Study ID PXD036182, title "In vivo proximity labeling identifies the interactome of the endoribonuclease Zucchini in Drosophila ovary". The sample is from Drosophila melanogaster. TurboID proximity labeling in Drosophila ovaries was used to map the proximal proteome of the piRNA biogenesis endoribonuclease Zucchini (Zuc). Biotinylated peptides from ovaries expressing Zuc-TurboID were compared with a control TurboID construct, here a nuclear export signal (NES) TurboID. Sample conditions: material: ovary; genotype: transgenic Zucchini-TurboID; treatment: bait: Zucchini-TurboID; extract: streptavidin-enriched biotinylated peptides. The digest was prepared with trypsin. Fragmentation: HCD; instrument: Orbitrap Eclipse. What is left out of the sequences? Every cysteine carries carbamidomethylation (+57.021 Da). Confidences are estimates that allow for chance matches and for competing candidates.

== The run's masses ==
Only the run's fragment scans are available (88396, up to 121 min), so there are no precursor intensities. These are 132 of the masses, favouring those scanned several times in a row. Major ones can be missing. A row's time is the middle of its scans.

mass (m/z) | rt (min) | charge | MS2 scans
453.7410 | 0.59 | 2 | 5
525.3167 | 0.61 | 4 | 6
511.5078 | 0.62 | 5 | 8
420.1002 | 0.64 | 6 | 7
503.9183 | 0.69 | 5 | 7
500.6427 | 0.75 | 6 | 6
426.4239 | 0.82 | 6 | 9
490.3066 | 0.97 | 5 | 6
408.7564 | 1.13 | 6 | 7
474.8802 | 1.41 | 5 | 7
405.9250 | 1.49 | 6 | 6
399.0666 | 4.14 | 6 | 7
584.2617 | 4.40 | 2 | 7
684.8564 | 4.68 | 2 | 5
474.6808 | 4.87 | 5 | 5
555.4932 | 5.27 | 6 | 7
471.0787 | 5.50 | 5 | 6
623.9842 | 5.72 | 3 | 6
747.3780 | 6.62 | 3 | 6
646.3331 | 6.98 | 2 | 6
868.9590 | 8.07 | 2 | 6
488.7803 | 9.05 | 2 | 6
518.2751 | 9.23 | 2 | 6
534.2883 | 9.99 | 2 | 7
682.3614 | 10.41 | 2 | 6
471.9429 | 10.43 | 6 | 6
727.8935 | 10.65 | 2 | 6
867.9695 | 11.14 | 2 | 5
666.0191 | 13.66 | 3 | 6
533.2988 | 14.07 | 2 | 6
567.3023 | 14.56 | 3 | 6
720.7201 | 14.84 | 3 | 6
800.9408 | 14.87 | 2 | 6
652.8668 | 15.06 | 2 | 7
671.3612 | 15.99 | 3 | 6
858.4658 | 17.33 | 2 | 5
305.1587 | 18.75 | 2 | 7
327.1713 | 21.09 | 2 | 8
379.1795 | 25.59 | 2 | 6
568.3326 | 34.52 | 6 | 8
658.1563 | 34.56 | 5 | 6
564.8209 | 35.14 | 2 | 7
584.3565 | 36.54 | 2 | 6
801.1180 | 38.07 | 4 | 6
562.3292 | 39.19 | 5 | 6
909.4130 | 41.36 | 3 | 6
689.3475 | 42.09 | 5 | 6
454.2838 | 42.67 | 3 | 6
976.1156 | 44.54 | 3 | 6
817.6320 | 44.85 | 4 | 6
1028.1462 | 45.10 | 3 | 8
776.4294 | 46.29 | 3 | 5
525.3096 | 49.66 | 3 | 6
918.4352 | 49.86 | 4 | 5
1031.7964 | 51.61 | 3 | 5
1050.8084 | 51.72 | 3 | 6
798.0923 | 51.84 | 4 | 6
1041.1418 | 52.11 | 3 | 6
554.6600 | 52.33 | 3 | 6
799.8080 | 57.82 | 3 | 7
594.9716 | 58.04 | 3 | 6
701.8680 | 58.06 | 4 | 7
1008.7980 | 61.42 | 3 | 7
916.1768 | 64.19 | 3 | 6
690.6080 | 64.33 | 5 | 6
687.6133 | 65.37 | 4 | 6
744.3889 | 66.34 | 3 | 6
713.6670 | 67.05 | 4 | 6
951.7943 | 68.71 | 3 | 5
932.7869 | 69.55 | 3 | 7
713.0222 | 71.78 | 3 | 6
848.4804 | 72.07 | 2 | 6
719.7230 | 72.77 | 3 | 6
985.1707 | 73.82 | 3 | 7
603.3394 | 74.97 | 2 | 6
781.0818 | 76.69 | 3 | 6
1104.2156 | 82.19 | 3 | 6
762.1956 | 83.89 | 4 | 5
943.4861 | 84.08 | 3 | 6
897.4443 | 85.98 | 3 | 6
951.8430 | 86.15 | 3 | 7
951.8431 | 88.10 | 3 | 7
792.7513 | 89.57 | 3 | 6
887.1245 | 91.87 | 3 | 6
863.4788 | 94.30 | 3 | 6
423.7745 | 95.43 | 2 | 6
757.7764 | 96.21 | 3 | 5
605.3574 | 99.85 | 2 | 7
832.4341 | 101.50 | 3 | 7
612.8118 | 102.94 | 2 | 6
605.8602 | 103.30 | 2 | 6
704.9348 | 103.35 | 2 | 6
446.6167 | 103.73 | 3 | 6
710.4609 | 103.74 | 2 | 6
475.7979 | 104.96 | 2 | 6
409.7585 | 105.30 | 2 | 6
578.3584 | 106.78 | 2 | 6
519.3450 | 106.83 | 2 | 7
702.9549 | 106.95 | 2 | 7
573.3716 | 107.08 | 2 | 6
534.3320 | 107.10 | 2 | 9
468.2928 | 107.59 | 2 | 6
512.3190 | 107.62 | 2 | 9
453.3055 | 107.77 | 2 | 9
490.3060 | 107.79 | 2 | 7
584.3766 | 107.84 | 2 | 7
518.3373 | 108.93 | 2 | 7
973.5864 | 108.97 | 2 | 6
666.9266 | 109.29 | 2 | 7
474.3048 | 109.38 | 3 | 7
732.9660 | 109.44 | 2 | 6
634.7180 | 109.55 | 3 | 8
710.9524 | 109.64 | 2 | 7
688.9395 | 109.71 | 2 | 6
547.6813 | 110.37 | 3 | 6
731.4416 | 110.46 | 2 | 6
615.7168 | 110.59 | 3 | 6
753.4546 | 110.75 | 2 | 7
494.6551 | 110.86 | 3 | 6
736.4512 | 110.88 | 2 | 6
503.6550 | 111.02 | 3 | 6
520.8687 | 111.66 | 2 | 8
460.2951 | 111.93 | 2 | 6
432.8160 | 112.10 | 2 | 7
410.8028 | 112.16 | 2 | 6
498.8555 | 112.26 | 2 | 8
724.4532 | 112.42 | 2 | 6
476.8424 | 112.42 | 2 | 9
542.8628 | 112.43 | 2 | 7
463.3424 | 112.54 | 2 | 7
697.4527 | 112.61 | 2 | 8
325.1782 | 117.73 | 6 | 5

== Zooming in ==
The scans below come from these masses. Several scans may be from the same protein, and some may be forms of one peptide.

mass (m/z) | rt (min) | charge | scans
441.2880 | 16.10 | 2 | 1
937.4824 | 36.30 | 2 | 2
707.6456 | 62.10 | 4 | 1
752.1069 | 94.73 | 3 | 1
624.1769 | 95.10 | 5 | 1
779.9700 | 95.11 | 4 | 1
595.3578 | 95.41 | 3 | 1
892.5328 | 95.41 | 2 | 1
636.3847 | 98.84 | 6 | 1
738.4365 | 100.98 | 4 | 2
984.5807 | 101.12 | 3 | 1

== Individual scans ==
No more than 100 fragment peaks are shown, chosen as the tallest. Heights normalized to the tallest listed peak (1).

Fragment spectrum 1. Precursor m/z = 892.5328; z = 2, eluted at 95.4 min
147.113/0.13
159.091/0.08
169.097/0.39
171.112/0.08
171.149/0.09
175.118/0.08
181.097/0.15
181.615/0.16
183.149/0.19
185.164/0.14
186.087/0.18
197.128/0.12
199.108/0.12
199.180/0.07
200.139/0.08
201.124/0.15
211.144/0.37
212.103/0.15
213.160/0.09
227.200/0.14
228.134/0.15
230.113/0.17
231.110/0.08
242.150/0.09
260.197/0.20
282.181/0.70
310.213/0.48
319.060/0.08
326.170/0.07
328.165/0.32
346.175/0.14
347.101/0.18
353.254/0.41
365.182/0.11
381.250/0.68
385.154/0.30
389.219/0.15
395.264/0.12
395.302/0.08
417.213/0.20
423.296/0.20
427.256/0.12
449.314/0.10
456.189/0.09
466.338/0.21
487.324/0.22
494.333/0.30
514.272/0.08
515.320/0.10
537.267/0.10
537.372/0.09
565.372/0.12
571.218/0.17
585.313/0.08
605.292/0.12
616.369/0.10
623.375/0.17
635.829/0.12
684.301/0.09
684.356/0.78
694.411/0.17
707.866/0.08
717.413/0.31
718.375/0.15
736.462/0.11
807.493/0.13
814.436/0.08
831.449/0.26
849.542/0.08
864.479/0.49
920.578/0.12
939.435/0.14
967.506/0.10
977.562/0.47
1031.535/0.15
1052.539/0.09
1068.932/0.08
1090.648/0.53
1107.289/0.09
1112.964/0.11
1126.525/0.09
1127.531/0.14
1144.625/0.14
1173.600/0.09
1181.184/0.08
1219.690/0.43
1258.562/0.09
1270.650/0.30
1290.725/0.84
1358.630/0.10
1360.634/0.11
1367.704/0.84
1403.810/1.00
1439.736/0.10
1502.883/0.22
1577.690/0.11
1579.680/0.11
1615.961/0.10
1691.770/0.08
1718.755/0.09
Identified fragments:
147.113  y1 +K
260.197  y2 +I
487.324  y4 +NI
616.369  y5 +E
717.413  y6 +T
864.479  y7 +F
977.562  y8 +L
1090.648  y9 +L
1219.690  y10 +E
1290.725  y11 +A
1403.810  y12 +L
1502.883  y13 +V
1615.961  y14 +L
169.097  b2 +AP
282.181  b3 +L
381.250  b4 +V
494.333  b5 +L
565.372  b6 +A
694.411  b7 +E
807.493  b8 +L
920.578  b9 +L
353.254  a4
466.338  a5
537.372  a6
310.213  int(PLV)
423.296  int(PLVL)
427.256  int(LAEL)
623.375  int(PLVLAE)
Interpretation: APLVLAELLFTENIIK
Probability: 99%
Alternatives: none

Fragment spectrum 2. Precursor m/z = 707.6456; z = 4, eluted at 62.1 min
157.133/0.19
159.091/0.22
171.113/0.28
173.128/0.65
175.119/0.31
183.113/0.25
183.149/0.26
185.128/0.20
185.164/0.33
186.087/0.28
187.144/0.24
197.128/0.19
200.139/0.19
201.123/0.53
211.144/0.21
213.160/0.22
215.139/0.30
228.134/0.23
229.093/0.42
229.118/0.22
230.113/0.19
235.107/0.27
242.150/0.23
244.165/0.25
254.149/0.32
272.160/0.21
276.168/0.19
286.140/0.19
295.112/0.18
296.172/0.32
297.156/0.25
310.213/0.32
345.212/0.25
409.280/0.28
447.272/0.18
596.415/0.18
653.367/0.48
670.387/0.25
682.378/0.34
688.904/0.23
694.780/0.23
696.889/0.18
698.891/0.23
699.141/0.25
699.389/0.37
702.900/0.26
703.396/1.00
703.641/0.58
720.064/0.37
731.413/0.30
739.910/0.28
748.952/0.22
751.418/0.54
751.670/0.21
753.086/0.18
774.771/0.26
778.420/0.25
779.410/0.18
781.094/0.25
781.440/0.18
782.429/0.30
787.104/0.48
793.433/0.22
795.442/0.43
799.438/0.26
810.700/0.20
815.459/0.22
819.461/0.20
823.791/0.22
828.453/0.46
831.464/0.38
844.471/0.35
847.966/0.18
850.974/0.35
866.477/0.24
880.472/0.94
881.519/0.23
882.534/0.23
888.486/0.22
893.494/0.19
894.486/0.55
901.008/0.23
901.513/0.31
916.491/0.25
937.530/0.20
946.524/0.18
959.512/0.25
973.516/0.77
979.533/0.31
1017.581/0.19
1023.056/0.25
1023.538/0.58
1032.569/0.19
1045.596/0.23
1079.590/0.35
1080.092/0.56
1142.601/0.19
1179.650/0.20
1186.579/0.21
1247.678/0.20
Identified fragments:
345.212  y3 +PTK
815.459  y15²⁺
850.974  y16²⁺ +A
916.491  y17²⁺ +M
973.516  y18²⁺ +N
1023.056  y19²⁺ +V
1079.590  y20²⁺ +L
720.064  y20³⁺
753.086  y21³⁺ +V
1179.650  y22²⁺ +T
229.093  b3 +GNG
670.387  b7
882.534  b9 +LV
828.453  b24³⁺
894.486  b26³⁺ +PT
653.367  b7-NH3
242.150  int(AIG)
1080.092  y20²⁺ isotope
Interpretation: GNGIKTVLVNMAEVARAIGRPATYPTK
Probability: 90%
Alternatives: none

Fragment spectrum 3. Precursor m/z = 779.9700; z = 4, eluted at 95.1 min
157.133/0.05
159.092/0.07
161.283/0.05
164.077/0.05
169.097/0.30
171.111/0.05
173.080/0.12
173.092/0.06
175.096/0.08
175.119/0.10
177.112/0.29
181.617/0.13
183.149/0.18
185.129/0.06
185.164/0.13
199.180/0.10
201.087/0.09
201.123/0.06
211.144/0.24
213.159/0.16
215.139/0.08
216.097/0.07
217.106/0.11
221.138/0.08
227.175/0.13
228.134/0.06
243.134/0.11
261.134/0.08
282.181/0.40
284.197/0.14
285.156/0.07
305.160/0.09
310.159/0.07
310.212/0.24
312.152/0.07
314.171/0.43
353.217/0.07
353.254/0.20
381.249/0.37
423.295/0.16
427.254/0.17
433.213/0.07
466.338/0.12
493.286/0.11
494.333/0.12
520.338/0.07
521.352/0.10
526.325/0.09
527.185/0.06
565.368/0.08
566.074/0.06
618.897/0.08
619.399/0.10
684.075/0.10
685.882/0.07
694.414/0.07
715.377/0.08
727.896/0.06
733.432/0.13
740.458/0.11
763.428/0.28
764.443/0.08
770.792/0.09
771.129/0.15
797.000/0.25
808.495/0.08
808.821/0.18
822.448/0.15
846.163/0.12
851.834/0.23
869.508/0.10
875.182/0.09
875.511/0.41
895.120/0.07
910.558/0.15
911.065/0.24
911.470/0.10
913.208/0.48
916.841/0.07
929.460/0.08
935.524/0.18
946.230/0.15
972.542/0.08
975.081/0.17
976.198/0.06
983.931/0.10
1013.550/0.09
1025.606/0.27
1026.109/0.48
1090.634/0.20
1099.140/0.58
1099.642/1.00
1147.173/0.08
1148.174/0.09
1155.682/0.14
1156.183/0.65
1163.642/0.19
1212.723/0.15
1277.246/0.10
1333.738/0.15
Compared with scan 1, this peptide measures about 1332.80 Da heavier. Shared peaks include that scan's b2, b3, b4, b5, b6 and b7.
Identified fragments:
175.119  y1 +R
618.897  y10²⁺
740.458  y12²⁺ +KD
797.000  y13²⁺ +I
910.558  y15²⁺ +NI
975.081  y16²⁺ +E
1025.606  y17²⁺ +T
684.075  y17³⁺
1099.140  y18²⁺ +F
1155.682  y19²⁺ +L
770.792  y19³⁺
808.495  y20³⁺ +L
875.182  y22³⁺ +AE
169.097  b2 +AP
282.181  b3 +L
381.249  b4 +V
494.333  b5 +L
565.368  b6 +A
694.414  b7 +E
1090.634  y18-NH3²⁺
1147.173  y19-NH3²⁺
353.254  a4
466.338  a5
284.197  int(VLA)
310.212  int(PLV)
314.171  int(LAE)
423.295  int(PLVL)
427.254  int(LAEL)
619.399  y10²⁺ isotope
771.129  y19³⁺ isotope
911.065  y15²⁺ isotope
1026.109  y17²⁺ isotope
1099.642  y18²⁺ isotope
Interpretation: APLVLAELLFTENIIKDVQKNRPLLLR
Probability: 99%
Alternatives: none

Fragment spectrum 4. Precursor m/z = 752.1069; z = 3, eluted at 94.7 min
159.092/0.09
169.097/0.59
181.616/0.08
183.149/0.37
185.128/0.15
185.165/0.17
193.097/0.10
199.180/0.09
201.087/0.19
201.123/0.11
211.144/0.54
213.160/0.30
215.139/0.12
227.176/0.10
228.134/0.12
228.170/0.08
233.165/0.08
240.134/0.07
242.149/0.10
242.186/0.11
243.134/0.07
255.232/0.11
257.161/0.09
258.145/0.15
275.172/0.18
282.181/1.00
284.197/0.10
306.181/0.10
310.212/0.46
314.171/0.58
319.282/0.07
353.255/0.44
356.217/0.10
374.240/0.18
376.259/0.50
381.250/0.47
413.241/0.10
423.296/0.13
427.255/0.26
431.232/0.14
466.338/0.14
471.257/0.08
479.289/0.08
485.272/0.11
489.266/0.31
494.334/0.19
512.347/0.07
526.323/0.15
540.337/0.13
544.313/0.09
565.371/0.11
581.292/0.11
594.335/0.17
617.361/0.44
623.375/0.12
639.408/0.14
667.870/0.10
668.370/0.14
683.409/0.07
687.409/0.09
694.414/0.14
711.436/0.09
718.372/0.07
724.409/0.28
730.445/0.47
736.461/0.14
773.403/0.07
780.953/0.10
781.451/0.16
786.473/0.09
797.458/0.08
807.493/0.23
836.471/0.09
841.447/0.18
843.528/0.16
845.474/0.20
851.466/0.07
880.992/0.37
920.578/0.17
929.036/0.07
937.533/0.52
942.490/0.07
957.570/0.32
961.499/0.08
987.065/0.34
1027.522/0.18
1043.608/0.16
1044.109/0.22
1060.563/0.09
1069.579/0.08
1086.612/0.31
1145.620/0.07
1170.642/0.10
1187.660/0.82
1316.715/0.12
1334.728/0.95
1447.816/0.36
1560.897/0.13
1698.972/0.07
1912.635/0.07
Relative to scan 1, the neutral mass is about 470.25 Da heavier. Shared peaks include that scan's b2, b3, b4, b5, b6, b7, b8 and b9. Moved by the same mass: that scan's y1 to 617.361 (y5 here), y2 to 730.445 (y6 here), y4 to 957.570 (y8 here), y5 to 1086.612 (y9 here), y6 to 1187.660 (y10 here).
Identified fragments:
275.172  y2 +QK
374.240  y3 +V
489.266  y4 +D
617.361  y5 +K
730.445  y6 +I
843.528  y7 +I
957.570  y8 +N
479.289  y8²⁺
1086.612  y9 +E
1187.660  y10 +T
594.335  y10²⁺
1334.728  y11 +F
667.870  y11²⁺
1447.816  y12 +L
724.409  y12²⁺
1560.897  y13 +L
780.953  y13²⁺
845.474  y14²⁺ +E
880.992  y15²⁺ +A
937.533  y16²⁺ +L
987.065  y17²⁺ +V
1043.608  y18²⁺ +L
169.097  b2 +AP
282.181  b3 +L
381.250  b4 +V
494.334  b5 +L
565.371  b6 +A
694.414  b7 +E
807.493  b8 +L
920.578  b9 +L
257.161  y2-H2O
258.145  y2-NH3
471.257  y4-H2O
1069.579  y9-NH3
1170.642  y10-NH3
1316.715  y11-H2O
836.471  y14-H2O²⁺
353.255  a4
466.338  a5
183.149  int(PL-CO)
185.128  int(LA)
185.165  int(LV-CO)
199.180  int(LL-CO)
201.087  int(AE)
211.144  int(PL)
213.160  int(LV)
215.139  int(EL-CO)
227.176  int(LL)
228.134  int(NI)
242.186  int(IK)
243.134  int(EL)
284.197  int(VLA)
310.212  int(PLV)
314.171  int(LAE)
356.217  int(ELL)
413.241  int(VLAE)
423.296  int(PLVL)
427.255  int(LAEL)
623.375  int(PLVLAE)
668.370  y11²⁺ isotope
781.451  y13²⁺ isotope
1044.109  y18²⁺ isotope
Interpretation: APLVLAELLFTENIIKDVQK
Probability: 99%
Alternatives: none

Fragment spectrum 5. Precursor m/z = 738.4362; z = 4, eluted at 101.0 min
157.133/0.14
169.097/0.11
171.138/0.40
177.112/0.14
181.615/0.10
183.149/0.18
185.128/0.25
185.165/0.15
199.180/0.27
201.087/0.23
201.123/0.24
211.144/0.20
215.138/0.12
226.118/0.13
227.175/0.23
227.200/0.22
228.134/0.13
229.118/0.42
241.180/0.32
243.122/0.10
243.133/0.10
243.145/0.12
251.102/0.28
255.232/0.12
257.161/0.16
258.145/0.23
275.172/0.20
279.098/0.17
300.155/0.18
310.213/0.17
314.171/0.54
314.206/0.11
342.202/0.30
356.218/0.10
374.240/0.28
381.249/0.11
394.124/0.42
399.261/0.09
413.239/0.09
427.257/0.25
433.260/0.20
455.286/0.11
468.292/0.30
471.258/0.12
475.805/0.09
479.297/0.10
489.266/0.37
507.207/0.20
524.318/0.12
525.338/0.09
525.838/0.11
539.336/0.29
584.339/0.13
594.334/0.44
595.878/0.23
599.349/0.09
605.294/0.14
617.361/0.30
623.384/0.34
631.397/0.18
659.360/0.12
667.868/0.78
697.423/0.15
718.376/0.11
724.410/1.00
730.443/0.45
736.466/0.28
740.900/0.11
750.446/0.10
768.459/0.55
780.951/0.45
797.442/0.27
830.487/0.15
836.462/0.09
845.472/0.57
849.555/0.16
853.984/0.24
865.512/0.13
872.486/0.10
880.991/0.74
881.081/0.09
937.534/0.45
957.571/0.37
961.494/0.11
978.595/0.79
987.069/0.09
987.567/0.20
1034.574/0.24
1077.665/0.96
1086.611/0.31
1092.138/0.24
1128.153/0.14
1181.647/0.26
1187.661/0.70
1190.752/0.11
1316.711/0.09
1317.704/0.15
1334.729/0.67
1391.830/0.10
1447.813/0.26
Against scan 4, this peptide measures about 696.42 Da heavier. The peaks in common include that scan's y11²⁺, y12, y12²⁺, y13²⁺, y14²⁺, y15²⁺, y16²⁺ and y17²⁺. Shifted by that mass: scan 4's b2 to 865.512 (b8 here), b3 to 978.595 (b9 here), b4 to 1077.665 (b10 here), b5 to 1190.752 (b11 here).
Identified fragments:
275.172  y2 +QK
374.240  y3 +V
489.266  y4 +D
617.361  y5 +K
730.443  y6 +I
957.571  y8 +NI
1086.611  y9 +E
1187.661  y10 +T
594.334  y10²⁺
1334.729  y11 +F
667.868  y11²⁺
1447.813  y12 +L
724.410  y12²⁺
780.951  y13²⁺ +L
845.472  y14²⁺ +E
880.991  y15²⁺ +A
937.534  y16²⁺ +L
987.069  y17²⁺ +V
1092.138  y19²⁺ +PL
229.118  b2 +LD
342.202  b3 +I
455.286  b4 +I
697.423  b6 +NK
768.459  b7 +A
865.512  b8 +P
433.260  b8²⁺
978.595  b9 +L
1077.665  b10 +V
539.336  b10²⁺
1190.752  b11 +L
595.878  b11²⁺
631.397  b12²⁺ +A
257.161  y2-H2O
258.145  y2-NH3
471.258  y4-H2O
599.349  y5-H2O
1316.711  y11-H2O
1317.704  y11-NH3
659.360  y11-NH3²⁺
836.462  y14-H2O²⁺
872.486  y15-NH3²⁺
750.446  b7-H2O
201.123  a2
314.206  a3
157.133  int(LA-CO)
169.097  int(AP)
183.149  int(PL-CO)
185.128  int(LA)
199.180  int(II-CO)
201.087  int(AE)
211.144  int(PL)
215.138  int(EL-CO)
227.175  int(II)
228.134  int(IN)
243.133  int(EL)
243.145  int(NK)
310.213  int(PLV)
314.171  int(LAE)
356.218  int(ELL)
381.249  int(APLV)
413.239  int(VLAE)
427.257  int(LAEL)
987.567  y17²⁺ isotope
Interpretation: LDIINKAPLVLAELLFTENIIKDVQK
Probability: 99%
Alternatives: none

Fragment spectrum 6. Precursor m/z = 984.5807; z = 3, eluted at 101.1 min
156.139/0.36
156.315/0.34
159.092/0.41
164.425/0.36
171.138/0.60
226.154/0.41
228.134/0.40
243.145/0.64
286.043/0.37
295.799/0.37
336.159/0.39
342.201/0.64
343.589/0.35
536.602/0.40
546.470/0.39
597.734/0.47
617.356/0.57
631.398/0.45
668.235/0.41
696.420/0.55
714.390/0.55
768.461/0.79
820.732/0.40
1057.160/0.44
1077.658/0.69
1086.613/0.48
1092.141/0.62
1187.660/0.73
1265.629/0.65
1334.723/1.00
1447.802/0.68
Identified fragments:
617.356  y5
1086.613  y9
1187.660  y10 +T
1334.723  y11 +F
1447.802  y12 +L
1092.141  y19²⁺
342.201  b3 +LDI
768.461  b7
1077.658  b10 +PLV
631.398  b12²⁺ +LA
228.134  int(IN)
243.145  int(NK)
Interpretation: LDIINKAPLVLAELLFTENIIKDVQK picked at isotope +1
Probability: 90%
Alternatives: none

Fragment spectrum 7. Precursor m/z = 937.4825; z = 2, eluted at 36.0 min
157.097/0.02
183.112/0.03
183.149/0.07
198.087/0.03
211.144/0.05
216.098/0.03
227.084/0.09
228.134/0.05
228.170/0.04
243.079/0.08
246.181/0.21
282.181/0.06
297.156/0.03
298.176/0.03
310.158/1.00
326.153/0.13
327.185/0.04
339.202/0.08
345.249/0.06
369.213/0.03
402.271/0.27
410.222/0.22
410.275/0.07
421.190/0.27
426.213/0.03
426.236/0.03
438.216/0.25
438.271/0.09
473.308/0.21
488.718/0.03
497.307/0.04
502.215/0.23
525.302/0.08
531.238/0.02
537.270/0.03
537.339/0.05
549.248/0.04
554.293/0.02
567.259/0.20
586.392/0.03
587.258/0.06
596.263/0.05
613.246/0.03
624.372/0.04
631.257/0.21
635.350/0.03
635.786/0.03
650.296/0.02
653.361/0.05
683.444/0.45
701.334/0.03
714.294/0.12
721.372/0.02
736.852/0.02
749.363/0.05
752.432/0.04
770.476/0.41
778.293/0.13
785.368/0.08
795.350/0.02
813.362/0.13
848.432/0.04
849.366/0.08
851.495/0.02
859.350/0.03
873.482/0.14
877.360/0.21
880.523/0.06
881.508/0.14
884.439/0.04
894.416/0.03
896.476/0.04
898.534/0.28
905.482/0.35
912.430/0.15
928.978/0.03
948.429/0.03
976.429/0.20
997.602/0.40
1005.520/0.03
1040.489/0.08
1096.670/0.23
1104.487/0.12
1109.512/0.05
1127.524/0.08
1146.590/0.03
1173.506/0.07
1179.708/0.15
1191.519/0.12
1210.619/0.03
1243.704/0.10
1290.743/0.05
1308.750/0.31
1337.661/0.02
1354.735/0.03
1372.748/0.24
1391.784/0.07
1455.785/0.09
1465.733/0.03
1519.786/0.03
Identified fragments: -
Interpretation: none found

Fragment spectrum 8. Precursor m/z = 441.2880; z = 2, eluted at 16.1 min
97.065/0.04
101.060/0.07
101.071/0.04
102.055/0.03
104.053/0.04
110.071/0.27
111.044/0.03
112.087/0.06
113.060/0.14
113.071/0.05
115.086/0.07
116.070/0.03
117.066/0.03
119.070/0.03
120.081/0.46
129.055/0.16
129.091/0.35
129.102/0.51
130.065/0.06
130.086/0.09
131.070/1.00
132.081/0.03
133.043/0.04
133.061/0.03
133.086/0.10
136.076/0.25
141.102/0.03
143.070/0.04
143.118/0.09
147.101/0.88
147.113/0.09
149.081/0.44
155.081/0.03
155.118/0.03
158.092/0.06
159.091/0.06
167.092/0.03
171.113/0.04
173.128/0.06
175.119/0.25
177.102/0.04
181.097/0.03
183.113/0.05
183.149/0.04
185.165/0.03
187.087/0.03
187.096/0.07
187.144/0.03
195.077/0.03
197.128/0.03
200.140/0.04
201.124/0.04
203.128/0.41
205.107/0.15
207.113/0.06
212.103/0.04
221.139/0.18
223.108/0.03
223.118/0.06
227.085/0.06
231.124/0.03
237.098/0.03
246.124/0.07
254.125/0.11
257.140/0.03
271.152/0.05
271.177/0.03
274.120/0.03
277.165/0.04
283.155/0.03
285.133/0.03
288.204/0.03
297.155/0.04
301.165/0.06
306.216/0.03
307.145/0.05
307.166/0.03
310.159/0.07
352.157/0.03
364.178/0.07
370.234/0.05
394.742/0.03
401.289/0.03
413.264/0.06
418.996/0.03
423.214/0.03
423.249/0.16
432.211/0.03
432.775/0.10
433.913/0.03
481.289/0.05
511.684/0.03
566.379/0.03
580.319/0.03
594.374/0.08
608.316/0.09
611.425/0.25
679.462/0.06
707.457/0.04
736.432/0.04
Identified fragments:
175.119  y1 +R
288.204  y2 +L
401.289  y3 +L
611.425  y5 +PL
306.216  y5²⁺
271.152  b2 +NR
481.289  b4 +PL
594.374  b5 +L
707.457  b6 +L
158.092  y1-NH3
271.177  y2-NH3
254.125  b2-NH3
566.379  a5
679.462  a6
432.775  precursor-NH3²⁺
112.087  imm. R-NH3
Interpretation: NRPLLLR
Probability: 85%
Alternatives: none

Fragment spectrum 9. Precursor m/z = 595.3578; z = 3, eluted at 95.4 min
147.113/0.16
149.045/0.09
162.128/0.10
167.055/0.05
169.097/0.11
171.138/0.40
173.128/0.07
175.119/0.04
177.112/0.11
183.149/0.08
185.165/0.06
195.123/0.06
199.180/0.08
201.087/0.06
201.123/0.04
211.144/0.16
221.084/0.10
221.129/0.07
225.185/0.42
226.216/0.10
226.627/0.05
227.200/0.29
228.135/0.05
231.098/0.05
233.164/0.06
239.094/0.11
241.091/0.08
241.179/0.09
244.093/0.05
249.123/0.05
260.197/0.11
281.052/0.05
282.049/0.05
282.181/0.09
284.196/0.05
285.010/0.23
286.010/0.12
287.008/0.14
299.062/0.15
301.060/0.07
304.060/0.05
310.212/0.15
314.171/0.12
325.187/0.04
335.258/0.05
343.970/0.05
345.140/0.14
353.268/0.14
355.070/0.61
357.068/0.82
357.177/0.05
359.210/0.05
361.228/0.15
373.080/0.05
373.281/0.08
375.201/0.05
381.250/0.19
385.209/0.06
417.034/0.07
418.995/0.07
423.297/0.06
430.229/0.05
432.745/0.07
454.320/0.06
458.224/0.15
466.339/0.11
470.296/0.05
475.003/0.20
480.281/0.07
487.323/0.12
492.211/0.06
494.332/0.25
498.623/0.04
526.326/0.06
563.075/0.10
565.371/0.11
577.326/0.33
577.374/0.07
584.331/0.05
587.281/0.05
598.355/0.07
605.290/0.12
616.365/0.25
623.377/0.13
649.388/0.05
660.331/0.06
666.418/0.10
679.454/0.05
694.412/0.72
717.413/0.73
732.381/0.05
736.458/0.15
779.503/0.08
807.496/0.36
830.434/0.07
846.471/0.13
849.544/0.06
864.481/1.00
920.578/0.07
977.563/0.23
The same neutral mass as scan 1, at another charge and at about the same time. Recurring here: scan 1's b9, y1, y2, y4, y5, y6, y7 and y8.
Identified fragments:
147.113  y1 +K
260.197  y2 +I
373.281  y3 +I
487.323  y4 +N
616.365  y5 +E
717.413  y6 +T
359.210  y6²⁺
864.481  y7 +F
432.745  y7²⁺
977.563  y8 +L
169.097  b2 +AP
282.181  b3 +L
381.250  b4 +V
494.332  b5 +L
565.371  b6 +A
694.412  b7 +E
807.496  b8 +L
920.578  b9 +L
470.296  y4-NH3
598.355  y5-H2O
846.471  y7-H2O
480.281  y8-H2O²⁺
466.339  a5
666.418  a7
779.503  a8
284.196  int(VLA)
310.212  int(PLV)
314.171  int(LAE)
345.140  int(TEN)
357.177  int(ENI)
423.297  int(PLVL)
458.224  int(TENI)
492.211  int(FTEN)
623.377  int(PLVLAE)
Interpretation: APLVLAELLFTENIIK
Probability: 99%
Alternatives: none

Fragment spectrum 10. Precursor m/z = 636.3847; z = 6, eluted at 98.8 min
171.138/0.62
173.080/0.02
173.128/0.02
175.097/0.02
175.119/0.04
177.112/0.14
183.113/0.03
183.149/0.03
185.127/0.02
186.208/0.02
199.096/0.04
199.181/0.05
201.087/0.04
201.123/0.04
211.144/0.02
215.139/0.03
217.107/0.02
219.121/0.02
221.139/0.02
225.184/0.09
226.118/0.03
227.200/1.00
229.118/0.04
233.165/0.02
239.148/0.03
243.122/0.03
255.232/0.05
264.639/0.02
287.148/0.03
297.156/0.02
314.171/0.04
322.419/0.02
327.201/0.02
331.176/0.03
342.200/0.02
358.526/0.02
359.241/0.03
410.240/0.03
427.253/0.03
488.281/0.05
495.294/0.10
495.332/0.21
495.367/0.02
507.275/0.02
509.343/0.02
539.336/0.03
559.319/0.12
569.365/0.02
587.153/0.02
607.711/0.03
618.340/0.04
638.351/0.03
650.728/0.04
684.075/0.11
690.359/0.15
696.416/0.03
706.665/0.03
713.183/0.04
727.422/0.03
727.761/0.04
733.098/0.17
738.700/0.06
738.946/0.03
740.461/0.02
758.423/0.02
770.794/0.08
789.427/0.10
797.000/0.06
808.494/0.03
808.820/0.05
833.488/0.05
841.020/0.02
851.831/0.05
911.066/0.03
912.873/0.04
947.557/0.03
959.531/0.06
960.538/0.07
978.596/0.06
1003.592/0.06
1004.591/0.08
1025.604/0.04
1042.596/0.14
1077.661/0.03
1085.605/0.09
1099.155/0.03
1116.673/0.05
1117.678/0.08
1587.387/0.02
Relative to scan 3, the neutral mass is about 696.41 Da heavier. Shared peaks include that scan's y1, y12²⁺, y13²⁺, y17²⁺, y17³⁺, y18²⁺, y19³⁺ and y20³⁺. Moved by the same mass: that scan's b3 to 978.596 (b9 here), b4 to 1077.661 (b10 here).
Identified fragments:
175.119  y1 +R
569.365  y9²⁺
740.461  y12²⁺ +KDV
797.000  y13²⁺ +I
1025.604  y17²⁺
684.075  y17³⁺
1099.155  y18²⁺ +F
733.098  y18³⁺
770.794  y19³⁺ +L
808.494  y20³⁺ +L
912.873  y23³⁺ +LAE
229.118  b2 +LD
342.200  b3 +I
978.596  b9
1077.661  b10 +V
539.336  b10²⁺
201.123  a2
Interpretation: LDIINKAPLVLAELLFTENIIKDVQKNRPLLLR
Probability: 90%
Alternatives: none

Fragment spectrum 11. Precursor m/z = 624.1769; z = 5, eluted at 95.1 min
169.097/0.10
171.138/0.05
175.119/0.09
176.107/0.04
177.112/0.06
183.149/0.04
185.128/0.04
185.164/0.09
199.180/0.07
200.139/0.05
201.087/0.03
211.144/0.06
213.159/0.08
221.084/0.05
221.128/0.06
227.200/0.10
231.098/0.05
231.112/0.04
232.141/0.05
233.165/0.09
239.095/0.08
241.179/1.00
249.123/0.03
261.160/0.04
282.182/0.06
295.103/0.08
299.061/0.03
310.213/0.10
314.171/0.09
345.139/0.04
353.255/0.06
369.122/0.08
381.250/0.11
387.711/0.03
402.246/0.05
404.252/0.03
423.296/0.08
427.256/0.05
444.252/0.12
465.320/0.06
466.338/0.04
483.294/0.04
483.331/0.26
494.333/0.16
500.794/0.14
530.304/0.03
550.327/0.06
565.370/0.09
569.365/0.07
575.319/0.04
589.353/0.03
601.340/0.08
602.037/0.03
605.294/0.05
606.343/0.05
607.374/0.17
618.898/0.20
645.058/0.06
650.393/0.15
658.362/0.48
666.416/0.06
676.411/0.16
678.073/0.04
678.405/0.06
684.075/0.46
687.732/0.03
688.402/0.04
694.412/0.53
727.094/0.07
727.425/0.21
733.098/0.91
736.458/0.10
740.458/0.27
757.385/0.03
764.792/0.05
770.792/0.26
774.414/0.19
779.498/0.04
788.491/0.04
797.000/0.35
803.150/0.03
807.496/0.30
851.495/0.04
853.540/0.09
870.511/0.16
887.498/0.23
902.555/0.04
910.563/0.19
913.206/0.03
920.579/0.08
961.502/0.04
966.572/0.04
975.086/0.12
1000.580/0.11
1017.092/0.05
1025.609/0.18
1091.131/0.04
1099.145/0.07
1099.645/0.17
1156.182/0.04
Same neutral mass as scan 3, at another charge and at about the same time. Shared peaks include that scan's y12²⁺, y13²⁺, y15²⁺, y16²⁺, y17²⁺, y17³⁺, y18²⁺ and y19³⁺.
Identified fragments:
175.119  y1 +R
569.365  y9²⁺
618.898  y10²⁺ +V
676.411  y11²⁺ +D
740.458  y12²⁺ +K
797.000  y13²⁺ +I
853.540  y14²⁺ +I
910.563  y15²⁺ +N
607.374  y15³⁺
975.086  y16²⁺ +E
650.393  y16³⁺
1025.609  y17²⁺ +T
684.075  y17³⁺
1099.145  y18²⁺ +F
733.098  y18³⁺
770.792  y19³⁺ +L
851.495  y21³⁺ +EL
169.097  b2 +AP
282.182  b3 +L
381.250  b4 +V
494.333  b5 +L
565.370  b6 +A
694.412  b7 +E
807.496  b8 +L
920.579  b9 +L
788.491  y13-NH3²⁺
966.572  y16-NH3²⁺
1017.092  y17-NH3²⁺
353.255  a4
466.338  a5
666.416  a7
779.498  a8
183.149  int(PL-CO)
185.128  int(LA)
185.164  int(LV-CO)
201.087  int(AE)
211.144  int(PL)
213.159  int(LV)
221.128  int(FT-CO)
231.098  int(TE)
231.112  int(FT-H2O)
233.165  int(LF-CO)
249.123  int(FT)
261.160  int(LF)
310.213  int(PLV)
314.171  int(LAE)
345.139  int(TEN)
423.296  int(PLVL)
427.256  int(LAEL)
1099.645  y18²⁺ isotope
Interpretation: APLVLAELLFTENIIKDVQKNRPLLLR
Probability: 98%
Alternatives: none

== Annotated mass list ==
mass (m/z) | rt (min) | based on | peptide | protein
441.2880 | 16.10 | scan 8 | NRPLLLR | eIF5
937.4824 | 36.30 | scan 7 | no label | -
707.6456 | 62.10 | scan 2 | GNGIKTVLVNMAEVARAIGRPATYPTK | eIF5
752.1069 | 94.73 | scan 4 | APLVLAELLFTENIIKDVQK | eIF5
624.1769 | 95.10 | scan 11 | APLVLAELLFTENIIKDVQKNRPLLLR | eIF5
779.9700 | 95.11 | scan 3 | APLVLAELLFTENIIKDVQKNRPLLLR | eIF5
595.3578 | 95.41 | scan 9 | APLVLAELLFTENIIK | eIF5
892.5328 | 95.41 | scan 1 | APLVLAELLFTENIIK | eIF5
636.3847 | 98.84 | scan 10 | LDIINKAPLVLAELLFTENIIKDVQKNRPLLLR | eIF5
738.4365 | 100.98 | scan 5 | LDIINKAPLVLAELLFTENIIKDVQK | eIF5
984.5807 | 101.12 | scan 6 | LDIINKAPLVLAELLFTENIIKDVQK picked at isotope +1 | eIF5

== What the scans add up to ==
- Scans 1, 2, 3, 4, 5, 6, 8, 9, 10 and 11: 7 peptides of Eukaryotic translation initiation factor 5 (eIF5, Q9VXK6). These scans cover residues 30-56 and 293-325 of its 464 residues.